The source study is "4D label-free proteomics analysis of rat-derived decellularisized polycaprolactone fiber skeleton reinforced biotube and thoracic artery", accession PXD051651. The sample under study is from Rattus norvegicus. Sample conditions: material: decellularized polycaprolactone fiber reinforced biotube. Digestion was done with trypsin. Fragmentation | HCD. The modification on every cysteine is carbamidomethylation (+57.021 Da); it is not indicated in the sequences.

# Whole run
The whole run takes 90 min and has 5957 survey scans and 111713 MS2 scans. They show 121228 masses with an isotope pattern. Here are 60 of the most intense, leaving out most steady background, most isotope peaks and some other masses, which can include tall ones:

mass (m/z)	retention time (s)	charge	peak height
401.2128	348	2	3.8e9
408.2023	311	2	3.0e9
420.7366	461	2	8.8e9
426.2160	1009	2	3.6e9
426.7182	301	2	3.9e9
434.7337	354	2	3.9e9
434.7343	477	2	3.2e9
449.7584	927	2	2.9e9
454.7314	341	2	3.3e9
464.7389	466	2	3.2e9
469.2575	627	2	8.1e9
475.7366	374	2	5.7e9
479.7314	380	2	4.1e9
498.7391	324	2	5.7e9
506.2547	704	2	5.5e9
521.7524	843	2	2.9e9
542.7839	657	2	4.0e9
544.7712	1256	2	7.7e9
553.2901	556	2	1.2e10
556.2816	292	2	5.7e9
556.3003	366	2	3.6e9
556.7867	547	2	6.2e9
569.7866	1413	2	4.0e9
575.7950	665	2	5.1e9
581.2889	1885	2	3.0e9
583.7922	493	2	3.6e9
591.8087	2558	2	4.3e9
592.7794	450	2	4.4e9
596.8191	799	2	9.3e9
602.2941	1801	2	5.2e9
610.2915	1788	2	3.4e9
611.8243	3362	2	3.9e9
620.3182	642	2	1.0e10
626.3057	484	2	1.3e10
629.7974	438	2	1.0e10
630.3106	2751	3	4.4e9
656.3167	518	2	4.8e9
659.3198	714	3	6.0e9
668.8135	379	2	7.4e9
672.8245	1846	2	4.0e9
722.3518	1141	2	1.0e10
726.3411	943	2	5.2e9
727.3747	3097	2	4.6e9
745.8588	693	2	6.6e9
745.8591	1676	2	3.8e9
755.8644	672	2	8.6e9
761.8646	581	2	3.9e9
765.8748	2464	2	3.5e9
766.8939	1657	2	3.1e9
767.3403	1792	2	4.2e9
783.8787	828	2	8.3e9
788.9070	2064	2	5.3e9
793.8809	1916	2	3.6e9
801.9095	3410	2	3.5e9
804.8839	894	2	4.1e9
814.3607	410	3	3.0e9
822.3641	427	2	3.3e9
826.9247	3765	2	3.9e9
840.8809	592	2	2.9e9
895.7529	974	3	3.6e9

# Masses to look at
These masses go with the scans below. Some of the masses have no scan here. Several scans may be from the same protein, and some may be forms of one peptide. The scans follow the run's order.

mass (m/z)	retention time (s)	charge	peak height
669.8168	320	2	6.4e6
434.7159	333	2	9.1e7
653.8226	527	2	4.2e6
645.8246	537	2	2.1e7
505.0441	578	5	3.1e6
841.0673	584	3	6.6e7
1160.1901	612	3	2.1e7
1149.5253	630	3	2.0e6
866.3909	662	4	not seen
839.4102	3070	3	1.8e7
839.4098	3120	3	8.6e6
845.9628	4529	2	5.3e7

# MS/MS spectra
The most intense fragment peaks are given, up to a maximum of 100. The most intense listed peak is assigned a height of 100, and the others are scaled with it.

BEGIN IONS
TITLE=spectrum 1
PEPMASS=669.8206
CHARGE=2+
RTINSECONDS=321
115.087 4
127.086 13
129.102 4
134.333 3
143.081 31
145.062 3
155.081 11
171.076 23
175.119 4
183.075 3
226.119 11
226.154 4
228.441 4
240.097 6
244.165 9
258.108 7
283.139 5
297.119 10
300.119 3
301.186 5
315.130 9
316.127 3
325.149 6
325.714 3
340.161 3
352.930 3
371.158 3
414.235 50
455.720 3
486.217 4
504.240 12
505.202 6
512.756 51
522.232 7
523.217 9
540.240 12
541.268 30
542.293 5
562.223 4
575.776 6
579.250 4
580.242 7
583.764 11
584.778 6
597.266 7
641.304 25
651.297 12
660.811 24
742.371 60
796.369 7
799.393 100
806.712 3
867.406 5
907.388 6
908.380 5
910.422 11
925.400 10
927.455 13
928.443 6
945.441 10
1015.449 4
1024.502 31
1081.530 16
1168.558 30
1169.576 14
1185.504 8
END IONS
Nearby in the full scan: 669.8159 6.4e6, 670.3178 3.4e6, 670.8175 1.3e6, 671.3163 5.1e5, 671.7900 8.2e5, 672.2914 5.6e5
Best candidate: GP[Oxidation]SGPQGP[Oxidation]SGAP[Oxidation]GPK [0.75]
Protein: Collagen alpha-1(I) chain (Col1a1, P02454), if the peptide is right
Fragment annotation:
799.393 y9+
742.371 y8+
512.756 y11++
414.235 y4+
1024.502 y11+
143.081 a2+
541.268 y12++
1168.558 y13+
641.304 y14++
660.811 prec-H2O++
171.076 b2+
1081.530 y12+
127.086 internal-GP-CO
927.455 y10+
540.240 b6+
504.240 y11-NH3++
155.081 internal-GP
910.422 y10-NH3+
226.119 internal-PQ
925.400 b11+
297.119 b4-H2O+
523.217 b6-NH3+
244.165 y2+
315.130 b4+
522.232 b6-H2O+
258.108 b3+
597.266 b7+
580.242 b7-NH3+
575.776 y13-H2O++
584.778 y13++
240.097 b3-H2O+
907.388 b11-H2O+
283.139 internal-GPQ
542.293 y6+
301.186 y3+
908.380 b11-NH3+
129.102 y1-H2O+
579.250 b7-H2O+
226.154 y2-H2O+
145.062 internal-SG
340.161 internal-GPQG
455.720 y10-NH3++

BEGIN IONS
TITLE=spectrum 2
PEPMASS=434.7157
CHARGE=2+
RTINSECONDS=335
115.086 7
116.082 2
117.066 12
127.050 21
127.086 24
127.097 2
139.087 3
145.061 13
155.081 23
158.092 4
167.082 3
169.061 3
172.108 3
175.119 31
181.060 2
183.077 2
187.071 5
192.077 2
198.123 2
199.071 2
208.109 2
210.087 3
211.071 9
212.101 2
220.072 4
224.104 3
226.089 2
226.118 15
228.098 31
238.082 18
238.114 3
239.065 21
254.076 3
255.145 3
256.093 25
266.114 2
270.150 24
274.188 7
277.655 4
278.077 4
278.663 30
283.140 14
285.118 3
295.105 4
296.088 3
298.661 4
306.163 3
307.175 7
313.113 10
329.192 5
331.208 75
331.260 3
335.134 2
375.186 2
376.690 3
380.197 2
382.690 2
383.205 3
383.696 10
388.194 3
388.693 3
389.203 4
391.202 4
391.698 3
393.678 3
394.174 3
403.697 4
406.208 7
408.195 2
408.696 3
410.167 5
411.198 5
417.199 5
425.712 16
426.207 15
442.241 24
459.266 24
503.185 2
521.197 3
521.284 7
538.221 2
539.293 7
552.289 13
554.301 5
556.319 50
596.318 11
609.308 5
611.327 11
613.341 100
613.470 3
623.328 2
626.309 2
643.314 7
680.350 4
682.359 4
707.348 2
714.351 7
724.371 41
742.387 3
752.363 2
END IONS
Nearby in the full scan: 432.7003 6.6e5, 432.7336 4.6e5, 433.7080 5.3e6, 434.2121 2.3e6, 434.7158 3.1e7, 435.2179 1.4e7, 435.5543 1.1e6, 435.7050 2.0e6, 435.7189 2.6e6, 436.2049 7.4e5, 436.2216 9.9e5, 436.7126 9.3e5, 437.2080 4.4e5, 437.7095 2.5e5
Best candidate: GSE[Dehydrated]GPQGVR [0.80] / GS[Dehydrated]EGPQGVR [0.10]
Localization is not certain.
Protein: Collagen alpha-1(I) chain (Col1a1, P02454)
Fragment annotation for the leading candidate:
613.341 y6+
331.208 y3+
556.319 y5+
724.371 y7+
175.119 y1+
228.098 a3+
278.663 y5++
256.093 b3+
442.241 y4-NH3+
127.086 internal-GP-CO
270.150 y5-NH3++
459.266 y4+
155.081 internal-GP
127.050 b2-H2O+
238.082 b3-H2O+
425.712 prec-H2O++
226.118 internal-PQ
426.207 prec-NH3++
283.140 internal-GPQ
145.061 b2+
117.066 a2+
596.318 y6-NH3+
313.113 b4+
307.175 y6++
406.208 y8++
539.293 y5-NH3+
274.188 y2+
410.167 b5+
295.105 b4-H2O+
158.092 y1-NH3+
298.661 y6-NH3++
394.174 internal-E[Dehydrated]GPQ
285.118 a4+
521.197 b6-NH3+
169.061 internal-E[Dehydrated]G
266.114 internal-E[Dehydrated]GP
199.071 internal-SE[Dehydrated]
538.221 b6+
198.123 internal-PQ-CO
181.060 internal-SE[Dehydrated]-H2O
707.348 y7-NH3+

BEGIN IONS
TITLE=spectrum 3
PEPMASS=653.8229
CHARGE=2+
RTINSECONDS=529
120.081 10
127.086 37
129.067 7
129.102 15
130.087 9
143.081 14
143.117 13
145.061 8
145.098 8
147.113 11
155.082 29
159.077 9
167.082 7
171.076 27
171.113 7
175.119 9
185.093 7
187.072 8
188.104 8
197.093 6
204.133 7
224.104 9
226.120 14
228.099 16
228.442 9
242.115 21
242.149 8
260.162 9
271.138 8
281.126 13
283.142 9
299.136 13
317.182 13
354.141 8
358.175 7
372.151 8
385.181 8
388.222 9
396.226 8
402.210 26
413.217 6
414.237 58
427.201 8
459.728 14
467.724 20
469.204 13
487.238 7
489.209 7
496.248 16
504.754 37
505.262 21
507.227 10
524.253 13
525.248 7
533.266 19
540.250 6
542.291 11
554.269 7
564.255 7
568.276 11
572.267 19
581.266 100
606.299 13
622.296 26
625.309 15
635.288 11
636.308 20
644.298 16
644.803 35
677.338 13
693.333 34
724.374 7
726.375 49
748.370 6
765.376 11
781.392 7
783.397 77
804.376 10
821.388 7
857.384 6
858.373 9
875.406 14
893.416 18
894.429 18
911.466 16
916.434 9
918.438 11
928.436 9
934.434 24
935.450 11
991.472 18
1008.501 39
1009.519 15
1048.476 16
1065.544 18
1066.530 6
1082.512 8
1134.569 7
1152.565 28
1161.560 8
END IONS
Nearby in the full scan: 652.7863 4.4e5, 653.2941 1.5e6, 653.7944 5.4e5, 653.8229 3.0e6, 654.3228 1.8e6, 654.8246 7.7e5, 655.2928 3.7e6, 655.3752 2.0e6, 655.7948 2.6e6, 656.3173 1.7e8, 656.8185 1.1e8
Best candidate: GPSGPQGPSGAPGP[Oxidation]K [0.75]
Protein: Collagen alpha-1(I) chain (Col1a1, P02454), if the peptide is right
Fragment annotation:
581.266 b7+
783.397 y9+
414.237 y4+
726.375 y8+
1008.501 y11+
127.086 a2+
504.754 y11++
155.082 b2+
1152.565 y13+
171.076 internal-GP[Oxidation]
242.115 b3+
533.266 y12++
894.429 y10-NH3+
893.416 b11+
991.472 y11-NH3+
1065.544 y12+
911.466 y10+
496.248 y11-NH3++
129.102 y1-H2O+
625.309 y14++
143.081 internal-GP[Oxidation]-CO
226.120 internal-PQ
875.406 b11-H2O+
281.126 b4-H2O+
317.182 y3+
299.136 b4+
524.253 b6+
568.276 y13-NH3++
147.113 y1+
765.376 y9-H2O+
542.291 y6+
507.227 b6-NH3+
804.376 b10-H2O+
130.087 y1-NH3+
224.104 b3-H2O+
283.142 internal-GPQ
260.162 y2+
271.138 a4+
242.149 y2-H2O+
396.226 y4-H2O+
145.061 internal-SG
1134.569 y13-H2O+
129.067 internal-GA
167.082 internal-PS-H2O
185.093 internal-PS

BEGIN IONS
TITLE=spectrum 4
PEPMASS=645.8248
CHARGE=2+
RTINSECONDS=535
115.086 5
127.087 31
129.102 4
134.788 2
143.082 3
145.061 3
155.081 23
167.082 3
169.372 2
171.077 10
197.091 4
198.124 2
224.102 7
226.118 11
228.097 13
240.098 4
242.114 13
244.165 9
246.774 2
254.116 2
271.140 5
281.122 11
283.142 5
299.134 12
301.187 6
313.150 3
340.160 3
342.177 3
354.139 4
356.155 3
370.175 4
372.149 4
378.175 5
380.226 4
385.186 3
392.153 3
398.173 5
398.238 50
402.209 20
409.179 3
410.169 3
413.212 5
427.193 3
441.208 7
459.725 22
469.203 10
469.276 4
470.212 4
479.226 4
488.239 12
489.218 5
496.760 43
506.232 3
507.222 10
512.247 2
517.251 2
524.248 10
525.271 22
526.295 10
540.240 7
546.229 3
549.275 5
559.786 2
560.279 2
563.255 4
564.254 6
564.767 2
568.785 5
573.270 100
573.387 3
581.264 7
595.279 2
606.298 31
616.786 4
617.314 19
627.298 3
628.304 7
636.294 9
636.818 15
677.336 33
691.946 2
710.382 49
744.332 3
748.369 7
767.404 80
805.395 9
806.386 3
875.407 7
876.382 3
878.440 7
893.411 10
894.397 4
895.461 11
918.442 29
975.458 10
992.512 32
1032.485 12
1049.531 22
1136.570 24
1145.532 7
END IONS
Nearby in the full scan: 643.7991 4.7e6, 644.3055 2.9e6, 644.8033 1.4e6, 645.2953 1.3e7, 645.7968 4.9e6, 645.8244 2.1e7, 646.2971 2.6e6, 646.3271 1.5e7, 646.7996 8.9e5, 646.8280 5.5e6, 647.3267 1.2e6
Best candidate: GPSGPQGPSGAPGPK [0.99]
Protein: Collagen alpha-1(I) chain (Col1a1, P02454)
Fragment annotation:
767.404 y9+
398.238 y4+
710.382 y8+
496.760 y11++
992.512 y11+
127.087 a2+
1136.570 y13+
155.081 b2+
525.271 y12++
1049.531 y12+
617.314 y14++
636.818 prec-H2O++
242.114 b3+
299.134 b4+
895.461 y10+
226.118 internal-PQ
281.122 b4-H2O+
526.295 y6+
893.411 b11+
507.222 b6-NH3+
524.248 b6+
244.165 y2+
224.102 b3-H2O+
878.440 y10-NH3+
875.407 b11-H2O+
581.264 b7+
301.187 y3+
283.142 internal-GPQ
271.140 a4+
378.175 b5-H2O+
568.785 y13++
563.255 b7-H2O+
469.276 y5+
129.102 y1-H2O+
380.226 y4-H2O+
506.232 b6-H2O+
876.382 b11-NH3+
145.061 internal-SG
313.150 internal-PSGA
340.160 internal-GPQG
198.124 internal-PQ-CO
559.786 y13-H2O++
560.279 y13-NH3++

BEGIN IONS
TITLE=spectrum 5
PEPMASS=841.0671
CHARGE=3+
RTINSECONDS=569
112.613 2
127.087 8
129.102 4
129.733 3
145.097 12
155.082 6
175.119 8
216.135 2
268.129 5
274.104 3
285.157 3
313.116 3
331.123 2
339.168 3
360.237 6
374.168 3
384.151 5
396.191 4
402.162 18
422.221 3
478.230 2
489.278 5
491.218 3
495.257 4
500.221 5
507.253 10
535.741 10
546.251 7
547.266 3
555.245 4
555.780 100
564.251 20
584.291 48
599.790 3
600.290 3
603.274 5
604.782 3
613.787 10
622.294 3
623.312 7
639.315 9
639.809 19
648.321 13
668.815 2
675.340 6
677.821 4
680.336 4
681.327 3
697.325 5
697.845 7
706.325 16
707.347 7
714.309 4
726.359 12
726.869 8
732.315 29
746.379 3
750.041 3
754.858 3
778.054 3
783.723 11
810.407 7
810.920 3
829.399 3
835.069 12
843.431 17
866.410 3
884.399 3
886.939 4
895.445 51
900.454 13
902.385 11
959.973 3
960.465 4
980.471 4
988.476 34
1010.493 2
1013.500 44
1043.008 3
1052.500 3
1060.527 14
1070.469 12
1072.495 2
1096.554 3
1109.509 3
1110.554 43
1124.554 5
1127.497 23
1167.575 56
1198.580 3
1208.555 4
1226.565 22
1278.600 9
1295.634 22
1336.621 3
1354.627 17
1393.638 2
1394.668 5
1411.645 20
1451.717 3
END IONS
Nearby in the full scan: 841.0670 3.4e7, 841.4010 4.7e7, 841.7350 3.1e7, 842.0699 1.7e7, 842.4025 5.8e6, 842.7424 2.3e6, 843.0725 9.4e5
Best candidate: unassigned

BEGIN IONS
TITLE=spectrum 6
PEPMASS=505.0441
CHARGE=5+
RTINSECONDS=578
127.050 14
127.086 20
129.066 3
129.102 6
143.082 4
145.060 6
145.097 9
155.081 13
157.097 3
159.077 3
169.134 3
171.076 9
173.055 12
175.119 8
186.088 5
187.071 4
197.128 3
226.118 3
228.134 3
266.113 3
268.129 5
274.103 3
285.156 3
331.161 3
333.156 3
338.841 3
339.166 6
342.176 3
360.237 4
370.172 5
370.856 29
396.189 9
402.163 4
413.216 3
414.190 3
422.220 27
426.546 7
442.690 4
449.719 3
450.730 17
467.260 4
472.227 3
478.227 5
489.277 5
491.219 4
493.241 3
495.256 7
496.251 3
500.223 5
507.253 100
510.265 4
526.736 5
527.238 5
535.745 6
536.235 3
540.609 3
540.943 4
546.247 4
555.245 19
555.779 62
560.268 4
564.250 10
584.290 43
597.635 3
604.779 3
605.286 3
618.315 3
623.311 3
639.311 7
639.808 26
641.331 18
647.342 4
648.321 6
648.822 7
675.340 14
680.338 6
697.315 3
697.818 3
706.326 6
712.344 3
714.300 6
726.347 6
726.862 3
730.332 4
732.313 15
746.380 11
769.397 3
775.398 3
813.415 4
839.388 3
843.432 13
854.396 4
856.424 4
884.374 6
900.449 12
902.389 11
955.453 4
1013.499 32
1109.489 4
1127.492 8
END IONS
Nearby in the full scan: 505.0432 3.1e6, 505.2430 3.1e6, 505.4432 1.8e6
Best candidate: no reliable match

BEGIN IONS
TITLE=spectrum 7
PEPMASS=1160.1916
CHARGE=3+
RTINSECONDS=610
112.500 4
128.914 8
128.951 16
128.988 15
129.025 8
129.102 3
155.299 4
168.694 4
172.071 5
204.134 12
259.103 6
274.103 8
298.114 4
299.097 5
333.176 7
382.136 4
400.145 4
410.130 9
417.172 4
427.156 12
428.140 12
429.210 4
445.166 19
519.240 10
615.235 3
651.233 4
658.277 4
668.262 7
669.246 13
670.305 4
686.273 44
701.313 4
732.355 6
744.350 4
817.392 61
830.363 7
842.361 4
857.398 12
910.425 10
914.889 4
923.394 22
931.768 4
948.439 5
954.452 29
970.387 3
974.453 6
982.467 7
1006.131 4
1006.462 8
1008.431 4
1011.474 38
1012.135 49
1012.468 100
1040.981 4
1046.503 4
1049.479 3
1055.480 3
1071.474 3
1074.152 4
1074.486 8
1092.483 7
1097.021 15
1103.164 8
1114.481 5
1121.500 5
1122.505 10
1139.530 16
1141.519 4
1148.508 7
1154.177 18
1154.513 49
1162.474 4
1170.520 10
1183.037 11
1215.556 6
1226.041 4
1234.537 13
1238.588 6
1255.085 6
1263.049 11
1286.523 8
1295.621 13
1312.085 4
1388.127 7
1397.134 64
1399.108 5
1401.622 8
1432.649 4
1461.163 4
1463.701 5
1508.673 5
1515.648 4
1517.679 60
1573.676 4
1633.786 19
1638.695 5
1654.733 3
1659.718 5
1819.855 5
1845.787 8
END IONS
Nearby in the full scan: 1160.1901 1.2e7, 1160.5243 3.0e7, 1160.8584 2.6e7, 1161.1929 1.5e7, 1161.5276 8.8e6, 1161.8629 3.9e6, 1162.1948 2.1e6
Best candidate: no confident match

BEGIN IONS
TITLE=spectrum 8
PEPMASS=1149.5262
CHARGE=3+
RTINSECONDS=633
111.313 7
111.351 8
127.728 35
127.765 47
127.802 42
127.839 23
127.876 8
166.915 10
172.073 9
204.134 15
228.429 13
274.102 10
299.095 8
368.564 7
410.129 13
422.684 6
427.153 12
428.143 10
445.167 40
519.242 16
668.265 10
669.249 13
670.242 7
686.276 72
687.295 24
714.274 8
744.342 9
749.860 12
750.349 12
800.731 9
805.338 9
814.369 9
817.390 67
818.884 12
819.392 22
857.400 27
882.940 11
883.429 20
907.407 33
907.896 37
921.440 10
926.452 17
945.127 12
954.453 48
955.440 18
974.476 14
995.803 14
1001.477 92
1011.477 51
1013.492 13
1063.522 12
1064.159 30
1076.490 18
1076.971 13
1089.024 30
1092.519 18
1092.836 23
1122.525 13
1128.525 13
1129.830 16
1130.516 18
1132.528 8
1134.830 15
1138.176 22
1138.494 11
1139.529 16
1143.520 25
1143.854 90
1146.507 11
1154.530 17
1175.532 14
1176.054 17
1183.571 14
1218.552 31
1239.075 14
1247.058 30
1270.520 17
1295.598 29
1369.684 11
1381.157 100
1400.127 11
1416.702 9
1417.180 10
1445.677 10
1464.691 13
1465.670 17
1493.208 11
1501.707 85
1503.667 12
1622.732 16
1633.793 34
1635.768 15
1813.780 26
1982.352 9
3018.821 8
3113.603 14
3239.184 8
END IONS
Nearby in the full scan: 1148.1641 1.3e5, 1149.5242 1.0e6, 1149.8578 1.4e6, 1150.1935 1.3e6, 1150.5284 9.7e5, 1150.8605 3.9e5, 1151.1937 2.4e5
Best candidate: GNSGEP[Oxidation]GAP[Oxidation]GNKGDTGAKGEP[Oxidation]GPAGVQGPP[Oxidation]GPAGEEGK [0.35]
Protein: Collagen alpha-1(I) chain (Col1a1, P02454), if the peptide is right
Fragment annotation:
1381.157 y30++
1001.477 y22-NH3++
1143.854 prec-NH3+++
1501.707 y33++
686.276 b8+
817.390 y18++
1011.477 y11+
954.453 y10+
445.167 b5+
1633.793 y18+
907.407 b20++
1218.552 b27++
1089.024 y24++
1247.058 b28++
1295.598 y14+
857.400 y9+
1813.780 b20+
1143.520 prec-H2O+++
1076.490 b24++
1130.516 y37+++
1270.520 b14+
1154.530 b26++
1139.529 y12+
519.242 y5+
204.134 y2+
974.476 y21++
1239.075 y27++
1464.691 b33++
669.249 b8-NH3+
1122.525 y12-NH3+
427.153 b5-H2O+
1493.208 b34++
1138.494 b13-NH3+
274.102 internal-SGE
668.265 b8-H2O+
428.143 b5-NH3+
1445.677 y16-H2O+
744.342 y8+
1416.702 y31++
814.369 b18++
172.073 b2+
299.095 b4-NH3+

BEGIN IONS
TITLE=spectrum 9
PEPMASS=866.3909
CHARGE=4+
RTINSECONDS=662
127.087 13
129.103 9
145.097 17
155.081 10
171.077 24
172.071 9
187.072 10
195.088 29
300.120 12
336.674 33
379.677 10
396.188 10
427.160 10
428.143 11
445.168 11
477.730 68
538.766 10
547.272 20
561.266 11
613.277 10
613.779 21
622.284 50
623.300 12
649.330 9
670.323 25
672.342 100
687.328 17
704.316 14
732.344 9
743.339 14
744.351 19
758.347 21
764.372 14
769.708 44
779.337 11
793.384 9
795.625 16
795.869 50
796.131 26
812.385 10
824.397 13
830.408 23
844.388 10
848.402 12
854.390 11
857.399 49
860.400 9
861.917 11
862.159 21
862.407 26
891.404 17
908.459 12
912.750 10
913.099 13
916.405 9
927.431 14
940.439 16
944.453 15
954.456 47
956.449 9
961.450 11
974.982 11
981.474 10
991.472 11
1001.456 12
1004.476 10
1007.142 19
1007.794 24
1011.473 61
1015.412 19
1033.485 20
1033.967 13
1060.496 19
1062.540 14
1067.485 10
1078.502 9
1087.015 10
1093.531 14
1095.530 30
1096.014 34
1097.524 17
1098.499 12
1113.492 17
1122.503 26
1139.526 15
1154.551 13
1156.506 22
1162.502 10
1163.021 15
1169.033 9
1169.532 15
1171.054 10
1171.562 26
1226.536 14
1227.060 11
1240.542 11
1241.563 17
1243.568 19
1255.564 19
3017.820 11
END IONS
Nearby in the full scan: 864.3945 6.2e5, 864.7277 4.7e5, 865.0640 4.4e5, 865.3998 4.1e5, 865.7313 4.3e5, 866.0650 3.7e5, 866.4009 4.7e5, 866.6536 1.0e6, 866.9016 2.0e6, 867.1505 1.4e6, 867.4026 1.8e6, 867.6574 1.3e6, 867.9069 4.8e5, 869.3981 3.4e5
Best candidate: GNSGEP[Oxidation]GAP[Oxidation]GNKGDTGAKGEP[Oxidation]GP[Oxidation]AGVQGPP[Oxidation]GPAGEEGK [0.30]
Protein: Collagen alpha-1(I) chain (Col1a1, P02454), if the peptide is right
Fragment annotation:
477.730 y10++
1011.473 y11+
857.399 y9+
954.456 y10+
1122.503 y12-NH3+
744.351 y8+
687.328 y7+
1139.526 y12+
1226.536 b27++
1154.551 y25++
1098.499 b12+
300.120 internal-GEP[Oxidation]
445.168 b5+
428.143 b5-NH3+
561.266 y12-H2O++
396.188 internal-QGPP[Oxidation]
1162.502 b26++
427.160 b5-H2O+
172.071 b2+
129.103 y1-H2O+

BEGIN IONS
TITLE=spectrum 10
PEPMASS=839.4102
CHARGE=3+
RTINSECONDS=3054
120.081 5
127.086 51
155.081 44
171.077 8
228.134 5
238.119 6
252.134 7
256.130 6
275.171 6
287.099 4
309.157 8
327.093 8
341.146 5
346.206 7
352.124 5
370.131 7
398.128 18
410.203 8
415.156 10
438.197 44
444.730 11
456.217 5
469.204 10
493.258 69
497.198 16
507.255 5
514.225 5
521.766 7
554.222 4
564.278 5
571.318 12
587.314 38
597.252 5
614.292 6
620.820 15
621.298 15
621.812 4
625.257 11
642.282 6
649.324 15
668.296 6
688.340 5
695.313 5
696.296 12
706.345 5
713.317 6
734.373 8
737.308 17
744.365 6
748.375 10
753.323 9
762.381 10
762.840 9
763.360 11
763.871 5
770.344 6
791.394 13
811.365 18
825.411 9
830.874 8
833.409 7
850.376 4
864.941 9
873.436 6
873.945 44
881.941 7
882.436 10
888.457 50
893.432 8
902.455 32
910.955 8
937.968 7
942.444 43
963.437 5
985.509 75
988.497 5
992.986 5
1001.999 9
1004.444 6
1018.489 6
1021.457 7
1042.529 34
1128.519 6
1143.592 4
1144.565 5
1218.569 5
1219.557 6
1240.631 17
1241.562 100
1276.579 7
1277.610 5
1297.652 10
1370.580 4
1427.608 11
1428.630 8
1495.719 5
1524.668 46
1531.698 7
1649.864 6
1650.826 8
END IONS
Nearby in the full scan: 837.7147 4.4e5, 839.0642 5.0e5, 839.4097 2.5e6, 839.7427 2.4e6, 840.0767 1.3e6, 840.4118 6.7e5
Best candidate: GNDGAVGAAGPPGPTGPTGPPGFP[Oxidation]GAAGAK [0.70]
Protein: Collagen alpha-1(I) chain (Col1a1, P02454), if the peptide is right
Fragment annotation:
985.509 y11+
493.258 y11++
127.086 internal-GP-CO
888.457 y10+
873.945 y20++
155.081 internal-GP
587.314 y7+
1042.529 y12+
902.455 y21++
398.128 b5-NH3+
1240.631 y14+
497.198 b6-NH3+
620.820 y14++
649.324 y15++
791.394 y9+
696.296 b9-NH3+
625.257 b8-NH3+
444.730 y10++
748.375 y17++
1297.652 y15+
415.156 b5+
864.941 y20-H2O++
1001.999 y24++
825.411 y19++
753.323 b10-NH3+
410.203 internal-PGPTG
893.432 y21-H2O++
327.093 b4-NH3+
309.157 internal-GPPG
171.077 internal-P[Oxidation]G
734.373 y8+
937.968 y22++
1276.579 b16+
833.409 prec-H2O+++
1021.457 b13+
346.206 y4+
1531.698 b19+
521.766 y12++
252.134 internal-GPP
642.282 b8+
713.317 b9+
238.119 internal-GPT-H2O
770.344 b10+
256.130 internal-GPT
275.171 y3+
1004.444 b13-NH3+
614.292 a8+
1219.557 b15+
507.255 internal-PPGPTG
514.225 b6+
120.081 imm. F
992.986 y24-H2O++
228.134 internal-GAV
695.313 b9-H2O+
554.222 b7-NH3+
850.376 b11-NH3+
287.099 b3+
1143.592 y13+

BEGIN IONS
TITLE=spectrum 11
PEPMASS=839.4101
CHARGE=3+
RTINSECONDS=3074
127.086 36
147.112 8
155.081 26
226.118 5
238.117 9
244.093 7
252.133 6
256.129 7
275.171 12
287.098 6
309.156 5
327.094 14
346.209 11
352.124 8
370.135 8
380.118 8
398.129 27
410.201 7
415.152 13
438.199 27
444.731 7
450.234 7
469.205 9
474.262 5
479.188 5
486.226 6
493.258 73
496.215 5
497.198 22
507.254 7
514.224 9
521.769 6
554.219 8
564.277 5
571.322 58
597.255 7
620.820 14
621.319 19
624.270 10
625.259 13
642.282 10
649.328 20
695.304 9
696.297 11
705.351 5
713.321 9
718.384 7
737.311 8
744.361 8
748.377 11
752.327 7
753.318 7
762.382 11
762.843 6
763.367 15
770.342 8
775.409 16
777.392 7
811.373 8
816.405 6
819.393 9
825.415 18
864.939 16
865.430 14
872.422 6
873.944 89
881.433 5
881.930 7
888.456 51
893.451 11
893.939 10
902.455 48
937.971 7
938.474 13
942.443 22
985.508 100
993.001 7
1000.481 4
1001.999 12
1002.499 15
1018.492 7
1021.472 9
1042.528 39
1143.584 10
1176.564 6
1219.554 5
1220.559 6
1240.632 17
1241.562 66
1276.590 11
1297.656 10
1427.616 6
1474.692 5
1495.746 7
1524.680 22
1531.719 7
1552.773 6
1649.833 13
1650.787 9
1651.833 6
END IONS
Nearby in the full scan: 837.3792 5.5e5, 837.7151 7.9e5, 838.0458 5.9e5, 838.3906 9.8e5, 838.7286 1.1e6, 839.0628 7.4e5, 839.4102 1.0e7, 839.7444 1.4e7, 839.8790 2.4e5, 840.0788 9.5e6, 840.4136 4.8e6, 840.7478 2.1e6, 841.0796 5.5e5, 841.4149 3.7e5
Best candidate: GNDGAVGAAGPPGPTGPTGPP[Oxidation]GFPGAAGAK [0.90]
Protein: Collagen alpha-1(I) chain (Col1a1, P02454)
Fragment annotation:
985.508 y11+
873.944 y20++
493.258 y11++
571.322 y7+
888.456 y10+
902.455 y21++
1042.528 y12+
127.086 internal-GP-CO
398.129 b5-NH3+
155.081 internal-GP
497.198 b6-NH3+
649.328 y15++
621.319 y14++ isotope
825.415 y19++
1240.632 y14+
864.939 y20-H2O++
775.409 y9+
1002.499 y24++ isotope
327.094 b4-NH3+
620.820 y14++
865.430 y20-NH3++
1649.833 y19+
625.259 b8-NH3+
415.152 b5+
938.474 y22++ isotope
275.171 y3+
1001.999 y24++
748.377 y17++
1276.590 b16+
696.297 b9-NH3+
346.209 y4+
893.451 y21-H2O++
1143.584 y13+
893.939 y21-NH3++
1297.656 y15+
642.282 b8+
624.270 b8-H2O+
514.224 b6+
713.321 b9+
238.117 internal-GPT-H2O
695.304 b9-H2O+
1021.472 b13+
770.342 b10+
147.112 y1+
554.219 b7-NH3+
1495.746 y17+
1531.719 b19+
753.318 b10-NH3+
937.971 y22++
752.327 b10-H2O+
507.254 internal-PPGPTG
450.234 internal-PPGPT
444.731 y10++
718.384 y8+
244.093 internal-DGA
993.001 y24-H2O++
410.201 internal-PGPTG
256.129 internal-GPT
816.405 y19-H2O++
287.098 b3+
1552.773 y18+
252.133 internal-GPP
521.769 y12++
309.156 internal-GPPG
474.262 y6+
496.215 b6-H2O+
1474.692 b18+
226.118 internal-AGP

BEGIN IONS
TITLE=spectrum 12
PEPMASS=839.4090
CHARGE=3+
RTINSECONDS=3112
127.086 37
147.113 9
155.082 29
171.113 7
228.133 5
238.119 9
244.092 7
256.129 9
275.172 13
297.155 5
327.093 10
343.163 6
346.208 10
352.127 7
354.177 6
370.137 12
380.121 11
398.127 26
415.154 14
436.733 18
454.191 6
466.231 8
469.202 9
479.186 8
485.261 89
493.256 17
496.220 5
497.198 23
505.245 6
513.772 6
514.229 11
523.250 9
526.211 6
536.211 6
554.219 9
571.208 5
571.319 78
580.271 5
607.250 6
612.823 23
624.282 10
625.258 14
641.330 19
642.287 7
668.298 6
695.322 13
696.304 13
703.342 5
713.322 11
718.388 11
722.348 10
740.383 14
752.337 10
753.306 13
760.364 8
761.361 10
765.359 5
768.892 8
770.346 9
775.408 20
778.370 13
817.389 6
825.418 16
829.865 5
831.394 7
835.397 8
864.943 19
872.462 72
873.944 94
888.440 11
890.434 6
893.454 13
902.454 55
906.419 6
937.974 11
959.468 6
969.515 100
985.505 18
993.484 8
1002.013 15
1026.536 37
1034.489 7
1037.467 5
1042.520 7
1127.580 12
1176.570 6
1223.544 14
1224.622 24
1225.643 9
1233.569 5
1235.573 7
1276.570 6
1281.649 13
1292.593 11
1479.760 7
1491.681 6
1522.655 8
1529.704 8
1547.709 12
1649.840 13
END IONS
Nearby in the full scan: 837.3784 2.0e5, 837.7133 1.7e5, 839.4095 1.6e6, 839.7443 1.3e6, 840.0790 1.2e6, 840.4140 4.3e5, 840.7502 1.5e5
The same precursor as scan 11. A modification may sit on another residue here, which would move the fragments between the two sites. The peaks in common include scan 11's y8+, y9+, y19+, y19++, y20++, y21++, y22++ and y24++.
Best candidate: GNDGAVGAAGPP[Oxidation]GPTGPTGPPGFPGAAGAK [0.90]
Protein: Collagen alpha-1(I) chain (Col1a1, P02454)
Fragment annotation:
969.515 y11+
873.944 y20++
485.261 y11++
571.319 y7+
872.462 y10+
902.454 y21++
1026.536 y12+
127.086 internal-GP-CO
155.082 internal-GP
398.127 b5-NH3+
1224.622 y14+
612.823 y14++
497.198 b6-NH3+
775.408 y9+
864.943 y20-H2O++
641.330 y15++
436.733 y10++
825.418 y19++
1002.013 y24++
740.383 y17++
415.154 b5+
625.258 b8-NH3+
893.454 y21-H2O++
753.306 b10-NH3+
1281.649 y15+
696.304 b9-NH3+
1649.840 y19+
275.172 y3+
1547.709 b19+
1127.580 y13+
1292.593 b16+
937.974 y22++
514.229 b6+
713.322 b9+
718.388 y8+
346.208 y4+
752.337 b10-H2O+
327.093 b4-NH3+
624.282 b8-H2O+
770.346 b10+
523.250 internal-PP[Oxidation]GPTG
256.129 internal-GPT
238.119 internal-GPT-H2O
147.113 y1+
554.219 b7-NH3+
466.231 internal-PP[Oxidation]GPT
768.892 y18++
1529.704 b19-H2O+
993.484 y24-NH3++
1235.573 b15+
1479.760 y17+
171.113 internal-AV
642.287 b8+
244.092 internal-DGA
1042.520 y25-H2O++
343.163 internal-DGAV
513.772 y12++
354.177 internal-PGAAG
297.155 internal-AAGP
1037.467 b13+
228.133 internal-GAV
496.220 b6-H2O+

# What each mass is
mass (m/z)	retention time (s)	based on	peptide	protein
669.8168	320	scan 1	GP[Oxidation]SGPQGP[Oxidation]SGAP[Oxidation]GPK (uncertain)	Col1a1, if the peptide is right
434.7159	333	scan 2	GSE[Dehydrated]GPQGVR (site uncertain)	Col1a1
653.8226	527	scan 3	GPSGPQGPSGAPGP[Oxidation]K (uncertain)	Col1a1, if the peptide is right
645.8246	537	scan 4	GPSGPQGPSGAPGPK	Col1a1
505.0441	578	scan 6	unknown	-
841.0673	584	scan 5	unknown	-
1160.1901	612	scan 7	unknown	-
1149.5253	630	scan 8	GNSGEP[Oxidation]GAP[Oxidation]GNKGDTGAKGEP[Oxidation]GPAGVQGPP[Oxidation]GPAGEEGK (only a guess)	Col1a1, if the peptide is right
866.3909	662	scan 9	GNSGEP[Oxidation]GAP[Oxidation]GNKGDTGAKGEP[Oxidation]GP[Oxidation]AGVQGPP[Oxidation]GPAGEEGK (only a guess)	Col1a1, if the peptide is right
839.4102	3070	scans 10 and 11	GNDGAVGAAGPPGPTGPTGPP[Oxidation]GFPGAAGAK	Col1a1
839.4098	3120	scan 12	GNDGAVGAAGPP[Oxidation]GPTGPTGPPGFPGAAGAK	Col1a1
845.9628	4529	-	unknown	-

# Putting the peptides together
- Scans 2, 4, 11 and 12: 3 peptides of Collagen alpha-1(I) chain (Col1a1, P02454). These scans cover residues 312-341, 351-359 and 405-419 of its 1453 residues. Scans 1, 3, 8, 9 and 10 may belong here too.